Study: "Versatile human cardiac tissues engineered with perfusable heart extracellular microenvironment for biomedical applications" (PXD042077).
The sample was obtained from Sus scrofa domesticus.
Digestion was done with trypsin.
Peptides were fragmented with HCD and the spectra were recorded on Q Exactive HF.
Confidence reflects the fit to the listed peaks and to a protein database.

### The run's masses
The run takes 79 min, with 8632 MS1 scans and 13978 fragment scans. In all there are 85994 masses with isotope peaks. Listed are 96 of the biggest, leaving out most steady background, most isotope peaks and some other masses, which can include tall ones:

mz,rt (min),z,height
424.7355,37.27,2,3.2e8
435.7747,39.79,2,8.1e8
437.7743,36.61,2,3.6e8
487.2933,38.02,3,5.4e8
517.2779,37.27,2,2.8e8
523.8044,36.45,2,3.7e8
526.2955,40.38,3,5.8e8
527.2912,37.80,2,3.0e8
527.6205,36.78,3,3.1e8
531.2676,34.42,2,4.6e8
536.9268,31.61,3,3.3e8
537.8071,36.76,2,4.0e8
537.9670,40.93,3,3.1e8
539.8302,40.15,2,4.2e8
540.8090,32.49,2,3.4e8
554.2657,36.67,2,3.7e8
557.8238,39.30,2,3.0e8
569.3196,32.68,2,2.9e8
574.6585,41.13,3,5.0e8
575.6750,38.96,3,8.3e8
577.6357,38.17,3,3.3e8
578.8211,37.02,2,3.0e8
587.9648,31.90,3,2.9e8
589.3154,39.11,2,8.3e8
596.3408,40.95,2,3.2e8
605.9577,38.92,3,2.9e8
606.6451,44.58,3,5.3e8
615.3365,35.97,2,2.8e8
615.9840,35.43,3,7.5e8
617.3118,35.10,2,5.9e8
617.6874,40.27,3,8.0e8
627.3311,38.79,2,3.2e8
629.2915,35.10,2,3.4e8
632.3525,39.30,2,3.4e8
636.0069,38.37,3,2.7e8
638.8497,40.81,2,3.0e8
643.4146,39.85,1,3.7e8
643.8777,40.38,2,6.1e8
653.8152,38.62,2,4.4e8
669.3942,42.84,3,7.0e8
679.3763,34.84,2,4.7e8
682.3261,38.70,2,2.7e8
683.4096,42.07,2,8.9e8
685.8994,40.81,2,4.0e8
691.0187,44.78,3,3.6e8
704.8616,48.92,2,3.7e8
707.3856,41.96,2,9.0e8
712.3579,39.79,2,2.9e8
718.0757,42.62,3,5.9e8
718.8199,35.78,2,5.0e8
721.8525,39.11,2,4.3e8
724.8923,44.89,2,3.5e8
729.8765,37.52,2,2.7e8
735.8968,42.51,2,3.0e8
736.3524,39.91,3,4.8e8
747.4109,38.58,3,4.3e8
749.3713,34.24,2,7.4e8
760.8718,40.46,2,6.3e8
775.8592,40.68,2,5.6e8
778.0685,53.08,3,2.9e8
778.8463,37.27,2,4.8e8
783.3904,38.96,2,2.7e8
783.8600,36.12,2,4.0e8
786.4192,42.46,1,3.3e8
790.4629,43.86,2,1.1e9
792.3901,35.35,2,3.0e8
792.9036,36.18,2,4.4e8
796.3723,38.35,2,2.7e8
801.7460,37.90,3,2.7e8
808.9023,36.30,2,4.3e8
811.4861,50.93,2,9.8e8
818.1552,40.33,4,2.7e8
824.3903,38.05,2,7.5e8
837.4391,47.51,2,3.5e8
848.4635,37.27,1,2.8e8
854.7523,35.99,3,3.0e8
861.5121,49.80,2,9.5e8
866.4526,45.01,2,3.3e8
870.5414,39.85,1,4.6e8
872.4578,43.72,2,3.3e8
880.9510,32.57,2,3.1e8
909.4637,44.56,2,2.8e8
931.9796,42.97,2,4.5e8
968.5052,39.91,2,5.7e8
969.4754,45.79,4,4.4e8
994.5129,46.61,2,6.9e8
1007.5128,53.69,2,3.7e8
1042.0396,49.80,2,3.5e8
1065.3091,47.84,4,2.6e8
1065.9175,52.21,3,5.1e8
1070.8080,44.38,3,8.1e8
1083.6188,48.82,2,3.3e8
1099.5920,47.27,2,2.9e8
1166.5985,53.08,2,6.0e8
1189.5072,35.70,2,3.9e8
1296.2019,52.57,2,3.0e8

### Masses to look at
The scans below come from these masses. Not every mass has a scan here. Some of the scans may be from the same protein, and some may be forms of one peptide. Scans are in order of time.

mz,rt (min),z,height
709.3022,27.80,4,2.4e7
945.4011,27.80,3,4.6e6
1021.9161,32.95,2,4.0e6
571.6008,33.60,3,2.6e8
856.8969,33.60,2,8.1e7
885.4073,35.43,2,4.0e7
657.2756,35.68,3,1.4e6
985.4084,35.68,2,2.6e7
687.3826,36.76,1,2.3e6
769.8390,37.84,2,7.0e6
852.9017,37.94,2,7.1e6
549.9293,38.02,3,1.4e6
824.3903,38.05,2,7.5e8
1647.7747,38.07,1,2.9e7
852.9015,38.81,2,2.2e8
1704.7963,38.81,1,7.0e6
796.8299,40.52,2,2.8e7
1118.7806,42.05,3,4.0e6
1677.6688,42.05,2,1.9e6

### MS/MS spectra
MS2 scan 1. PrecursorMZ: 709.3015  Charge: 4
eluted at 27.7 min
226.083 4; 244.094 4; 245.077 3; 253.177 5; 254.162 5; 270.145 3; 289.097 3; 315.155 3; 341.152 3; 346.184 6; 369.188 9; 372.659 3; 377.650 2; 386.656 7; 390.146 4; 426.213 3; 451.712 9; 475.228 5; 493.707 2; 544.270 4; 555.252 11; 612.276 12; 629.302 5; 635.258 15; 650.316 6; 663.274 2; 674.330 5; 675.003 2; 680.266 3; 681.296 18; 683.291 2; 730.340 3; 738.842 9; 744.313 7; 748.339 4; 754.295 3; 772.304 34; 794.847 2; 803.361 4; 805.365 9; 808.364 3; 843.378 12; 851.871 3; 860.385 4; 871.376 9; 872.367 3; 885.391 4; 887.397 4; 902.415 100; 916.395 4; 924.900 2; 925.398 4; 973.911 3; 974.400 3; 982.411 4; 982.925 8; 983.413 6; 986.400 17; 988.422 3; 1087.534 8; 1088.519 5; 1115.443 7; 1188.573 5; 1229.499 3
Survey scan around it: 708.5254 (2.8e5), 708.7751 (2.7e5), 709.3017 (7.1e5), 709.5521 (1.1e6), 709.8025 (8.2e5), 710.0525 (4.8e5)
Best hit: RPDGEGC(cam)VDENEC(cam)QTK(cam)PGIC(cam)ENGR
Reliability: 90%
Protein: Fibrillin-1 (FBN1, Q9TV36)
Identified fragments:
ion	m/z
int(EN-H2O)	226.083
int(EN)	244.094
int(DE)	245.077
b2	254.162
int(C(cam)Q)	289.097
y3	346.184
b3	369.188
b7-H2O^2+	377.650
b7^2+	386.656
int(C(cam)QT)	390.146
b4	426.213
y8^2+	451.712
y4	475.228
b9^2+	493.707
y9^2+	544.270
b5	555.252
b6	612.276
y5	635.258
y11-NH3^2+	650.316
y6-H2O	730.340
y12^2+	738.842
a7	744.313
y6	748.339
b7-H2O	754.295
b7	772.304
y13-NH3^2+	794.847
y13^2+	803.361
y7	805.365
a8	843.378
y14-NH3^2+	851.871
y14^2+	860.385
b8	871.376
y8-NH3	885.391
y8	902.415
y15-NH3^2+	916.395
y15^2+	924.900
y15^2+ isotope	925.398
y16-NH3^2+	973.911
y16^2+	982.411
b9	986.400
y9	1087.534
b10	1115.443
y10	1188.573
b11	1229.499

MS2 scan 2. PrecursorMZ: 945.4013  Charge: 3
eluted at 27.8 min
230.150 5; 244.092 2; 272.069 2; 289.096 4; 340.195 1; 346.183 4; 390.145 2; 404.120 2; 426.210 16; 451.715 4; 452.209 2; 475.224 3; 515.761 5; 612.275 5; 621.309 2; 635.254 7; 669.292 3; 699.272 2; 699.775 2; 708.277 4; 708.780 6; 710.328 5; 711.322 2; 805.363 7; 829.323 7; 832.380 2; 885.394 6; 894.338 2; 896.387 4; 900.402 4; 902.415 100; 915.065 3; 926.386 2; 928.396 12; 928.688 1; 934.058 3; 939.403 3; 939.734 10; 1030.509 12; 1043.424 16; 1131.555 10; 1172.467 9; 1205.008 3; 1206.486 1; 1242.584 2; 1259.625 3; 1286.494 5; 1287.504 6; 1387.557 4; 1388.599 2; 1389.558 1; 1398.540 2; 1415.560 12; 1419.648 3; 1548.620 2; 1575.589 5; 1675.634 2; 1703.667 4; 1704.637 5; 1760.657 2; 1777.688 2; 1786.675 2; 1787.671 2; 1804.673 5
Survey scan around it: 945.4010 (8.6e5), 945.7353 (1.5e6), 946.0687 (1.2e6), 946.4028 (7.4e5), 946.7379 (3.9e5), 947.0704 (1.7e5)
The same neutral mass as scan 1, in a different charge state and at about the same time. A modification may sit on another residue here, which would move the fragments between the two sites. Recurring here: that scan's y3, y4, y5, y7, y8 and y8^2+.
Best hit: (cam)-RPDGEGC(cam)VDENEC(cam)QTKPGIC(cam)ENGR
Reliability: 60%
Protein: Fibrillin-1 (FBN1, Q9TV36), if the peptide is right
Identified fragments:
ion	m/z
int(TK)	230.150
int(EN)	244.092
int(C(cam)Q)	289.096
y3	346.183
int(C(cam)QT)	390.145
b3	426.210
y8^2+	451.715
y4	475.224
y9^2+	515.761
b5	612.275
y11-H2O^2+	621.309
y5	635.254
b6	669.292
b12-H2O^2+	699.272
b12-NH3^2+	699.775
b12^2+	708.277
b12^2+ isotope	708.780
y12^2+	710.328
y7	805.363
b7	829.323
y8-NH3	885.394
b15-NH3^2+	894.338
y15^2+	896.387
a8	900.402
y8	902.415
b8	928.396
prec-H2O^3+	939.403
prec-NH3^3+	939.734
y9	1030.509
b9	1043.424
y10	1131.555
b10	1172.467
y21^2+	1205.008
y11-NH3	1242.584
y11	1259.625
b11	1286.494
b11 isotope	1287.504
a12	1387.557
b12-NH3	1398.540
b12	1415.560
y12	1419.648
b13	1575.589
a14	1675.634
b14	1703.667
b15-H2O	1786.675
b15-NH3	1787.671
b15	1804.673

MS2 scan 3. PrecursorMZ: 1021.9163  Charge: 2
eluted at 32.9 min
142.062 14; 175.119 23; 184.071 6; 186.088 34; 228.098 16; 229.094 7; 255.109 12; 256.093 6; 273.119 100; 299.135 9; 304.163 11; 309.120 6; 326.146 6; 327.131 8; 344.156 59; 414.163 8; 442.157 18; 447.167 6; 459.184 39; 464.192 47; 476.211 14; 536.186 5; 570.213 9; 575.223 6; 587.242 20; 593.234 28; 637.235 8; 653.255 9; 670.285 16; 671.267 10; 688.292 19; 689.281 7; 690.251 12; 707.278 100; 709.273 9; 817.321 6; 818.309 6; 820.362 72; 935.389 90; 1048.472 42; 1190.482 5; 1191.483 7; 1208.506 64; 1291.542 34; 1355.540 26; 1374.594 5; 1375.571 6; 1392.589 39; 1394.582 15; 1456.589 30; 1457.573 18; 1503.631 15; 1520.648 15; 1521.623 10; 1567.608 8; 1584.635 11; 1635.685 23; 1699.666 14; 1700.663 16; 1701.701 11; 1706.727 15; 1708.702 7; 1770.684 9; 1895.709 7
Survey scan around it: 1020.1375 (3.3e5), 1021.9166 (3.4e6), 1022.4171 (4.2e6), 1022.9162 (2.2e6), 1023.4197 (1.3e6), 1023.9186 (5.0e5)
Best hit: (cam)-TNADQTM(ox)C(cam)LDINEC(cam)ER
Reliability: 60%
Protein: Fibrillin-1 (FBN1, Q9TV36), if the peptide is right
Identified fragments:
ion	m/z
y1	175.119
int(NA)	186.088
b2-H2O	255.109
b2-NH3	256.093
b2	273.119
y2	304.163
b3-H2O	326.146
b3-NH3	327.131
b3	344.156
b4-NH3	442.157
y3-NH3	447.167
b4	459.184
y3	464.192
int(M(ox)C(cam)LD)	536.186
b5-NH3	570.213
y4-H2O	575.223
b5	587.242
y4	593.234
b6-H2O	670.285
b6-NH3	671.267
b6	688.292
y5-NH3	690.251
y5	707.278
b7-H2O	817.321
y6	820.362
y7	935.389
y8	1048.472
y9-NH3	1191.483
y9	1208.506
y10-CH4SO	1291.542
y10	1355.540
y11-CH4SO	1392.589
y11	1456.589
y12-CH4SO	1520.648
y12-NH3	1567.608
y12	1584.635
y13	1699.666
y13 isotope	1700.663

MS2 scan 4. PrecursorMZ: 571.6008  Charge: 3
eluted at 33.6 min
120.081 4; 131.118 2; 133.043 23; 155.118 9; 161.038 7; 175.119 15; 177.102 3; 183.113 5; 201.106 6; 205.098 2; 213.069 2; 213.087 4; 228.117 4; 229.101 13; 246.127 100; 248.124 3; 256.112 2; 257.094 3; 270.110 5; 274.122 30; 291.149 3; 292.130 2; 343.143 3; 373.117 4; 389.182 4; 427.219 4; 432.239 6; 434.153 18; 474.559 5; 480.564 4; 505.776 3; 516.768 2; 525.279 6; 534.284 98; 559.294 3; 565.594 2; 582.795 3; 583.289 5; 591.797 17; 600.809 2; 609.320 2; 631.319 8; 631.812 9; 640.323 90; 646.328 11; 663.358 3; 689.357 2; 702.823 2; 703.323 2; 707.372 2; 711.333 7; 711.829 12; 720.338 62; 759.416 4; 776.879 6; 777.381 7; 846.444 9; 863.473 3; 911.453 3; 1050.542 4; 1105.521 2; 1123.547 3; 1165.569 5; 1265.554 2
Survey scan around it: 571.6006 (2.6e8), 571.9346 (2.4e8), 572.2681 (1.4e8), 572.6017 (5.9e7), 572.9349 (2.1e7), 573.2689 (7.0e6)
Best hit: C(cam)LC(cam)PDGFSLSSTGRR
Reliability: 99%
Protein: Fibrillin-1 (FBN1, Q9TV36)
Identified fragments:
ion	m/z
imm F	120.081
a1	133.043
y1	175.119
int(GF-CO)	177.102
int(GF)	205.098
int(PD)	213.087
a2	246.127
b2-H2O	256.112
int(PDG)	270.110
b2	274.122
int(GFS)	292.130
int(C(cam)PD)	373.117
y12^3+	427.219
y8^2+	432.239
b3	434.153
y13^3+	480.564
y9^2+	505.776
y10-H2O^2+	525.279
y10^2+	534.284
y5-NH3	559.294
prec-H2O^3+	565.594
y11-H2O^2+	582.795
y11-NH3^2+	583.289
y11^2+	591.797
y12-H2O^2+	631.319
y12-NH3^2+	631.812
y12^2+	640.323
y6-NH3	646.328
y6	663.358
y13-H2O^2+	711.333
y13-NH3^2+	711.829
y13^2+	720.338
y7-NH3	759.416
y14^2+	776.879
y14^2+ isotope	777.381
y8-NH3	846.444
y8	863.473
y10-NH3	1050.542
y11-NH3	1165.569

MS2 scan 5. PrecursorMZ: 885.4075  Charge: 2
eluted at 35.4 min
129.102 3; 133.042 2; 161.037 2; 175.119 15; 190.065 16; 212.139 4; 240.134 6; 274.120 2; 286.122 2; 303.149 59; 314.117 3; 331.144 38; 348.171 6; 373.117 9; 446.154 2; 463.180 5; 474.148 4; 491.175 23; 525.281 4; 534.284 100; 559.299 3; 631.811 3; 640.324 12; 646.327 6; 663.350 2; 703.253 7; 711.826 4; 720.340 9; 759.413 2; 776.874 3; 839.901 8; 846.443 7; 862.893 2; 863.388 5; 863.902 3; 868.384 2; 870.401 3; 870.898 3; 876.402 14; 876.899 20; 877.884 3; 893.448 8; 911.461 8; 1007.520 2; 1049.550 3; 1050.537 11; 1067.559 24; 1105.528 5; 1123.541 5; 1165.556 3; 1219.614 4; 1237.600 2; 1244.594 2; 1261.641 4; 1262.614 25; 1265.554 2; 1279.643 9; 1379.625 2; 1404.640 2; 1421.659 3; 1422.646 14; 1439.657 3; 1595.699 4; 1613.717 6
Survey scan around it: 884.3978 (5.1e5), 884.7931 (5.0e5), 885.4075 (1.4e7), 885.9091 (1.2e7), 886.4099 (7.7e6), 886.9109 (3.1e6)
Best hit: (cam)-C(cam)LC(cam)PDGFSLSSTGRR
Reliability: 40%
Protein: Fibrillin-1 (FBN1, Q9TV36), if the peptide is right
Identified fragments:
ion	m/z
imm C(cam)	133.042
y1	175.119
a1	190.065
int(LC(cam))	274.120
a2	303.149
b2	331.144
int(C(cam)PD)	373.117
a3	463.180
b3	491.175
y10-H2O^2+	525.281
y10^2+	534.284
y5-NH3	559.299
y12-NH3^2+	631.811
y12^2+	640.324
y6-NH3	646.327
y6	663.350
b5	703.253
y13-NH3^2+	711.826
y13^2+	720.340
y7-NH3	759.413
y14^2+	776.874
y8-NH3	846.443
prec-H2O^2+	876.402
prec-NH3^2+	876.899
y10-H2O	1049.550
y10-NH3	1050.537
y10	1067.559
y11-NH3	1165.556
y12-H2O	1261.641
y12-NH3	1262.614
y12	1279.643
y13-H2O	1421.659
y13-NH3	1422.646
b14	1595.699

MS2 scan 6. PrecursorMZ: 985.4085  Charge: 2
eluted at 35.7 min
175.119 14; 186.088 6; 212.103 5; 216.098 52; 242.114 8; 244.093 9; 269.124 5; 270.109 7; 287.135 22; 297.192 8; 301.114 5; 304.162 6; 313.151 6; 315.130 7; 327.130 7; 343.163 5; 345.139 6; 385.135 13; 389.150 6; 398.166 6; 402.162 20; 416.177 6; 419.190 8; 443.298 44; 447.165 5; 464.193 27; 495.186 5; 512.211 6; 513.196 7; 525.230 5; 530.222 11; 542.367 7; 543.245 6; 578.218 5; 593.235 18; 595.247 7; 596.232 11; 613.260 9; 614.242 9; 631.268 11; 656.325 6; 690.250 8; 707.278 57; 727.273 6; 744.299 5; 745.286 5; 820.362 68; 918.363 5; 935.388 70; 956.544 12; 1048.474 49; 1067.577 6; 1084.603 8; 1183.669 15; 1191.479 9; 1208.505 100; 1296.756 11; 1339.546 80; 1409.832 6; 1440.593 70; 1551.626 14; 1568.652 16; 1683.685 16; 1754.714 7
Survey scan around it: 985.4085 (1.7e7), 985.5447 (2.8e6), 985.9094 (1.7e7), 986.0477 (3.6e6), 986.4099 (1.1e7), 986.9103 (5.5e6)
Best hit: TNADQTMC(cam)LDINEC(cam)ER
Reliability: 99%
Protein: Fibrillin-1 (FBN1, Q9TV36)
Identified fragments:
ion	m/z
y1	175.119
int(NA)	186.088
b2	216.098
int(DQ)	244.093
b3-H2O	269.124
b3-NH3	270.109
b3	287.135
int(NAD)	301.114
y2	304.162
int(ADQ)	315.130
int(DQT-H2O)	327.130
int(DIN)	343.163
int(DQT)	345.139
b4-NH3	385.135
int(C(cam)LD)	389.150
b4	402.162
int(ADQT)	416.177
y3-NH3	447.165
y3	464.193
b5-H2O	512.211
b5-NH3	513.196
b5	530.222
y4	593.235
b6-H2O	613.260
b6-NH3	614.242
b6	631.268
y5-NH3	690.250
y5	707.278
b7-H2O	744.299
b7-NH3	745.286
y6	820.362
y7-NH3	918.363
y7	935.388
y8	1048.474
y9-NH3	1191.479
y9	1208.505
y10	1339.546
y11	1440.593
y12-NH3	1551.626
y12	1568.652
y13	1683.685
y14	1754.714

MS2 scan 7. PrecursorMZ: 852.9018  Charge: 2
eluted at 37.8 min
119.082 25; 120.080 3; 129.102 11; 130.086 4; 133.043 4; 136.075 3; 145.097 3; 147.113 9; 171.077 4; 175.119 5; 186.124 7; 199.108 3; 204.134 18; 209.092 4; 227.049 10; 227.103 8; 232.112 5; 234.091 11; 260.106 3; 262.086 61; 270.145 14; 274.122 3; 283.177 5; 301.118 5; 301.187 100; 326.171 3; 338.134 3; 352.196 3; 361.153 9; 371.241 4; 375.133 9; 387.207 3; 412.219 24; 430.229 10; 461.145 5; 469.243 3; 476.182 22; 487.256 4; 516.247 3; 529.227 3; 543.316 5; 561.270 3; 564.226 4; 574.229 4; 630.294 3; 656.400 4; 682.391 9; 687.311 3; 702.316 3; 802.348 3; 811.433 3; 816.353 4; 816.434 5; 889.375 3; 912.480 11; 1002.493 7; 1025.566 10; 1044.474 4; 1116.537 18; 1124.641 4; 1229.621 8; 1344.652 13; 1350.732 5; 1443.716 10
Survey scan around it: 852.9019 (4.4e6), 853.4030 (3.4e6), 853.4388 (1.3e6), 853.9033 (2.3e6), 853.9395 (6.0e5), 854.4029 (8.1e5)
Best hit: TC(cam)VDINE(cam)C(cam)LLEPGK
Reliability: 90%
Protein: Fibrillin-1 (FBN1, Q9TV36)
Identified fragments:
ion	m/z
y1-H2O	129.102
y1-NH3	130.086
imm C(cam)	133.043
y1	147.113
y2-H2O	186.124
int(EP-CO)	199.108
y2	204.134
int(EP-H2O)	209.092
int(EP)	227.103
int(C(cam)V-CO)	232.112
a2	234.091
int(C(cam)V)	260.106
b2	262.086
int(C(cam)L)	274.122
y3-H2O	283.177
y3	301.187
b3	361.153
int(C(cam)VD)	375.133
int(C(cam)LL)	387.207
y4-H2O	412.219
y4	430.229
int(NE(cam)C(cam))	461.145
b4	476.182
int(C(cam)LLE)	516.247
int(DINE(cam))	529.227
y5	543.316
int(INE(cam)C(cam))	574.229
y6	656.400
y7	816.434
b7	889.375
y8	1002.493
y9	1116.537
y10	1229.621
y11	1344.652
y12	1443.716

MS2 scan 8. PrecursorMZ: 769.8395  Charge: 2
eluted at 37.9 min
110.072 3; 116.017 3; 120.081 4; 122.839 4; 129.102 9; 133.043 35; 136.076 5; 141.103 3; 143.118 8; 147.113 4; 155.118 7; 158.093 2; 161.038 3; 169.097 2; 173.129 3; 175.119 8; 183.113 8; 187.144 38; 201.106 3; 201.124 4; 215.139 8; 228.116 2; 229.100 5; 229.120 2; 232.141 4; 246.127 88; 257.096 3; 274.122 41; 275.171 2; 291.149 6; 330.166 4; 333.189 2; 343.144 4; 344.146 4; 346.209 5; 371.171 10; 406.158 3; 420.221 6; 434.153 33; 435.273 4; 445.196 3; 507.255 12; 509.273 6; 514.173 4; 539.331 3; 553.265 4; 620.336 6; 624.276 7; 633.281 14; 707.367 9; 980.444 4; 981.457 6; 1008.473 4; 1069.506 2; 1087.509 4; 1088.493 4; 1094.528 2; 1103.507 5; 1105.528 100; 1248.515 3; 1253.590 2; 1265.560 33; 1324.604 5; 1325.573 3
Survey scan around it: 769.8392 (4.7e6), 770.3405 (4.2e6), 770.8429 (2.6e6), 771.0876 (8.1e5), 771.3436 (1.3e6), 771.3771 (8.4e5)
Compared with scan 4, the neutral mass is about 174.12 Da lighter. Shared peaks include that scan's b2, b3 and y1. Moved by the same mass, divided by the ion's charge: that scan's y12^2+ to 553.265 (y11^2+ here), y13^2+ to 633.281 (y12^2+ here).
Best hit: C(cam)LC(cam)PD(-h2o)GFSLSSTGR
Reliability: 85%
Protein: Fibrillin-1 (FBN1, Q9TV36)
Identified fragments:
ion	m/z
imm F	120.081
a1	133.043
y1-NH3	158.093
int(SL-CO)	173.129
y1	175.119
int(SL-H2O)	183.113
int(SL)	201.124
y2	232.141
a2	246.127
b2	274.122
y3	333.189
a3	406.158
y4	420.221
b3	434.153
y5	507.255
y11^2+	553.265
y6	620.336
y12-H2O^2+	624.276
y12^2+	633.281
y7	707.367
y10	1008.473
y11-H2O	1087.509
y11-NH3	1088.493
y11	1105.528
y12	1265.560

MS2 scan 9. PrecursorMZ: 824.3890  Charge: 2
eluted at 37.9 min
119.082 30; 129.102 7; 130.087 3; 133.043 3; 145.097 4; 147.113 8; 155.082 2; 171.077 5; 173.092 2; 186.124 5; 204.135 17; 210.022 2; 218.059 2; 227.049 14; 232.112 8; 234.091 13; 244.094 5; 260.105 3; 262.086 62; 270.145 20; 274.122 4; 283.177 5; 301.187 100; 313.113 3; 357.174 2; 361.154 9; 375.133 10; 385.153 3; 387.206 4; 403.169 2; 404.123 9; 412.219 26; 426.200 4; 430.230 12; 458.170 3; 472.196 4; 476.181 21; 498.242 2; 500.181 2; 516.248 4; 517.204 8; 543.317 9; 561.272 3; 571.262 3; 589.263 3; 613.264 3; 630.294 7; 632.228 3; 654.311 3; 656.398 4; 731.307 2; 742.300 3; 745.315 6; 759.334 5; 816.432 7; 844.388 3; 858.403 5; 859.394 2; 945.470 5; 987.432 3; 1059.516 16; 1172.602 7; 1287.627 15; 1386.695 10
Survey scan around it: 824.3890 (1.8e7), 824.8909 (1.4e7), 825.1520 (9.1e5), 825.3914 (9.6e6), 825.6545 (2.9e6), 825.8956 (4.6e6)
Relative to scan 7, the neutral mass is about 57.03 Da lighter. The peaks in common include scan 7's b4, y1, y2, y3, y4, y5, y6 and y7. Moved by the same mass: scan 7's y8 to 945.470, y9 to 1059.516, y10 to 1172.602, y11 to 1287.627, y12 to 1386.695.
Best hit: TC(cam)VDINEC(cam)LLEPGK
Reliability: 99%
Protein: Fibrillin-1 (FBN1, Q9TV36)
Identified fragments:
ion	m/z
y1-H2O	129.102
y1-NH3	130.087
imm C(cam)	133.043
y1	147.113
int(PG)	155.082
y2-H2O	186.124
y2	204.135
int(C(cam)V-CO)	232.112
a2	234.091
int(NE)	244.094
int(C(cam)V)	260.105
b2	262.086
int(C(cam)L)	274.122
y3-H2O	283.177
y3	301.187
b3	361.154
int(C(cam)VD)	375.133
int(C(cam)LL)	387.206
int(NEC(cam))	404.123
y4-H2O	412.219
y4	430.230
b4-H2O	458.170
b4	476.181
int(EC(cam)LL)	516.248
int(INEC(cam))	517.204
y5	543.317
a5	561.272
b5	589.263
y6	656.398
y7	816.432
y8	945.470
y9	1059.516
y10	1172.602
y11	1287.627
y12	1386.695

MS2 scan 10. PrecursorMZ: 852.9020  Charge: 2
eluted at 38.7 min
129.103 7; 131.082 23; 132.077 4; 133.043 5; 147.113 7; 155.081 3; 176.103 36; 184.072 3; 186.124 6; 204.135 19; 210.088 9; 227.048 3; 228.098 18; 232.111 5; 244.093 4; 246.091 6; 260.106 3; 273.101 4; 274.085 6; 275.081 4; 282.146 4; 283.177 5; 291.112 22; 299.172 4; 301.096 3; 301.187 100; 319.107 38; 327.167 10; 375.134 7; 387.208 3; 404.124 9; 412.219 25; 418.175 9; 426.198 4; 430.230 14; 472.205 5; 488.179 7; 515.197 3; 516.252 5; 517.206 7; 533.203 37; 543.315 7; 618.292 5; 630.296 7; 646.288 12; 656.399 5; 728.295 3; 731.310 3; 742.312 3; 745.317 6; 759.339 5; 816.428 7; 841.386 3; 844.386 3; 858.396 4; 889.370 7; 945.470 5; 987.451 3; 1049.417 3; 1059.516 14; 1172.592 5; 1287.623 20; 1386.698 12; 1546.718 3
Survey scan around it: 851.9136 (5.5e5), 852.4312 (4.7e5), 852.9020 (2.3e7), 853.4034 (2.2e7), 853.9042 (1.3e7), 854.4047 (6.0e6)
Same precursor as scan 7. A modification may sit on another residue here, which would move the fragments between the two sites. Recurring here: scan 7's b7, y1, y2, y3, y4, y5, y6 and y7.
Best hit: (cam)-TC(cam)VDINEC(cam)LLEPGK
Reliability: 90%
Protein: Fibrillin-1 (FBN1, Q9TV36)
Identified fragments:
ion	m/z
y1-H2O	129.103
a1	131.082
imm C(cam)	133.043
y1	147.113
int(PG)	155.081
y2-H2O	186.124
y2	204.135
int(C(cam)V-CO)	232.111
int(NE)	244.093
int(C(cam)V)	260.106
y3-H2O	283.177
a2	291.112
b2-H2O	301.096
y3	301.187
b2	319.107
int(C(cam)VD)	375.134
int(C(cam)LL)	387.208
int(NEC(cam))	404.124
y4-H2O	412.219
b3	418.175
y4	430.230
int(DINE)	472.205
b4-H2O	515.197
int(EC(cam)LL)	516.252
int(INEC(cam))	517.206
b4	533.203
y5	543.315
a5	618.292
b5	646.288
y6	656.399
b6-H2O	742.312
y7	816.428
prec-NH3^2+	844.386
b7	889.370
y8	945.470
y9	1059.516
y10	1172.592
y11	1287.623
y12	1386.698
y13	1546.718

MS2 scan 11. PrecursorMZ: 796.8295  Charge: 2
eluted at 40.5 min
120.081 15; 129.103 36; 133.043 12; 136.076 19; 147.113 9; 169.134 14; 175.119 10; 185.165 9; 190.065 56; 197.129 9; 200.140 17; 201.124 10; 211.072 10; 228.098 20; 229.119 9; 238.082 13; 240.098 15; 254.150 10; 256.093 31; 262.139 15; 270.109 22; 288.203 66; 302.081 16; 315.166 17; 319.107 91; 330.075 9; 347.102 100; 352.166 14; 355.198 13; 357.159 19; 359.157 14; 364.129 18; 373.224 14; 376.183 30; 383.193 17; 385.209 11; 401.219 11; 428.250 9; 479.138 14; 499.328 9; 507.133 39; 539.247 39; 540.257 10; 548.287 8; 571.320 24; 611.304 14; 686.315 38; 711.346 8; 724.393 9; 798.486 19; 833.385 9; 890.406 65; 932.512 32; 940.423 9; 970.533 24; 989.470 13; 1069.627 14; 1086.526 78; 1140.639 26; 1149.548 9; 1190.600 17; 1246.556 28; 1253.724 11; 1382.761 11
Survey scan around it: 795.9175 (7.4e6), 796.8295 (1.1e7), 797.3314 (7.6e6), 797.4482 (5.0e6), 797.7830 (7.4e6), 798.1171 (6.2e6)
Best hit: (cam)-C(cam)EC(cam)PVGFFYNDK
Reliability: 85%
Protein: Fibrillin-1 (FBN1, Q9TV36)
Identified fragments:
ion	m/z
imm F	120.081
y1-H2O	129.103
imm C(cam)	133.043
imm Y	136.076
y1	147.113
int(PV-CO)	169.134
a1	190.065
int(PV)	197.129
int(PVG)	254.150
y2	262.139
a2	319.107
b2	347.102
int(GFF)	352.166
int(C(cam)PV)	357.159
y3-NH3	359.157
y3	376.183
int(PVGF)	401.219
a3	479.138
b3	507.133
y4	539.247
int(PVGFF)	548.287
y5	686.315
int(PVGFFY)	711.346
y6	833.385
y7	890.406
y8	989.470
y9	1086.526
y10	1246.556

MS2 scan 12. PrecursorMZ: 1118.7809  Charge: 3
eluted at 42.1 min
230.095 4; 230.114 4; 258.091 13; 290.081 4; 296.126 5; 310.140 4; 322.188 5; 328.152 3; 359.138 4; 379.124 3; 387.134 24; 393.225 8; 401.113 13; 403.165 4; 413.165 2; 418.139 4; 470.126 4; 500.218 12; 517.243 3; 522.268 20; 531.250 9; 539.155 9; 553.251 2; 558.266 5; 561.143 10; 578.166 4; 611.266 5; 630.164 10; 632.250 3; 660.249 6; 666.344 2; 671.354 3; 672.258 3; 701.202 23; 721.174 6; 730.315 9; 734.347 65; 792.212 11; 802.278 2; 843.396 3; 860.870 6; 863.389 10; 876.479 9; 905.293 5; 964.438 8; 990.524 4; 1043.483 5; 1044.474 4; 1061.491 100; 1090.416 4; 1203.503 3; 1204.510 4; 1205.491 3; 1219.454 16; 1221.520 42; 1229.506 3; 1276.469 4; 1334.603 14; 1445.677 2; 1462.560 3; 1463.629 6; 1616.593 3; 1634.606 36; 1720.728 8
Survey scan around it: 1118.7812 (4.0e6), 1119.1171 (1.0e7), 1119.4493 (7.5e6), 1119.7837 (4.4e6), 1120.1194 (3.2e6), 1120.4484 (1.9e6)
Best hit: (pyro)-QEC(cam)C(cam)C(cam)ALKGEGWGDPC(cam)ELC(cam)PTEPDEAFR
Reliability: 99%
Protein: Fibrillin-1 (FBN1, Q9TV36)
Identified fragments:
ion	m/z
int(PC(cam)-CO)	230.095
int(PC(cam))	258.091
int(EC(cam))	290.081
int(PTE-H2O)	310.140
y2	322.188
int(PTE)	328.152
int(WGD)	359.138
int(PC(cam)E)	387.134
y3	393.225
b3	401.113
int(C(cam)EL)	403.165
int(PDEA)	413.165
int(PC(cam)EL)	500.218
y4	522.268
y9^2+	531.250
b4	561.143
y10^2+	611.266
int(PC(cam)ELC(cam))	660.249
b5	721.174
y6	734.347
b6	792.212
y14^2+	860.870
y7	863.389
b7	905.293
y8	964.438
y9-H2O	1043.483
y9-NH3	1044.474
y9	1061.491
b9	1090.416
y10-H2O	1203.503
y10-H2O isotope	1204.510
b10	1219.454
y10	1221.520
b11	1276.469
y11	1334.603
b12	1462.560
b14-H2O	1616.593
b14	1634.606
y14	1720.728

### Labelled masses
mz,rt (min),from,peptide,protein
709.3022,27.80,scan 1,RPDGEGC(cam)VDENEC(cam)QTK(cam)PGIC(cam)ENGR,FBN1
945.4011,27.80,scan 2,(cam)-RPDGEGC(cam)VDENEC(cam)QTKPGIC(cam)ENGR (uncertain),"FBN1, if the peptide is right"
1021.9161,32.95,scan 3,(cam)-TNADQTM(ox)C(cam)LDINEC(cam)ER (uncertain),"FBN1, if the peptide is right"
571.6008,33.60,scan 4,C(cam)LC(cam)PDGFSLSSTGRR,FBN1
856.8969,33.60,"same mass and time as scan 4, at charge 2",C(cam)LC(cam)PDGFSLSSTGRR,FBN1
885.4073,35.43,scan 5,(cam)-C(cam)LC(cam)PDGFSLSSTGRR (only a guess),"FBN1, if the peptide is right"
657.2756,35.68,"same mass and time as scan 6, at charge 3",TNADQTMC(cam)LDINEC(cam)ER,FBN1
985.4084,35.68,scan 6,TNADQTMC(cam)LDINEC(cam)ER,FBN1
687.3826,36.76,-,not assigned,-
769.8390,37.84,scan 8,C(cam)LC(cam)PD(-h2o)GFSLSSTGR,FBN1
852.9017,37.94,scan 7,TC(cam)VDINE(cam)C(cam)LLEPGK,FBN1
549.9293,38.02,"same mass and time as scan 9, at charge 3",TC(cam)VDINEC(cam)LLEPGK,FBN1
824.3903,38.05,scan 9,TC(cam)VDINEC(cam)LLEPGK,FBN1
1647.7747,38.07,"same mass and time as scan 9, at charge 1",TC(cam)VDINEC(cam)LLEPGK,FBN1
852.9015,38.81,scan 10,(cam)-TC(cam)VDINEC(cam)LLEPGK,FBN1
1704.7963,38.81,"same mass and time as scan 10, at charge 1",(cam)-TC(cam)VDINEC(cam)LLEPGK,FBN1
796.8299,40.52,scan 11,(cam)-C(cam)EC(cam)PVGFFYNDK,FBN1
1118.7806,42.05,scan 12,(pyro)-QEC(cam)C(cam)C(cam)ALKGEGWGDPC(cam)ELC(cam)PTEPDEAFR,FBN1
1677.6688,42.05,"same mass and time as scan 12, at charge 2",(pyro)-QEC(cam)C(cam)C(cam)ALKGEGWGDPC(cam)ELC(cam)PTEPDEAFR,FBN1

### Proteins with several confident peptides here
- Scans 1, 4, 6, 7, 8, 9, 10, 11 and 12: 7 peptides of Fibrillin-1 (FBN1, Q9TV36). These scans cover residues 1791-1802, 1882-1897, 1970-1983, 2038-2052, 2081-2108 and 2283-2306 of its 2871 residues. Scans 2, 3 and 5 may belong here too.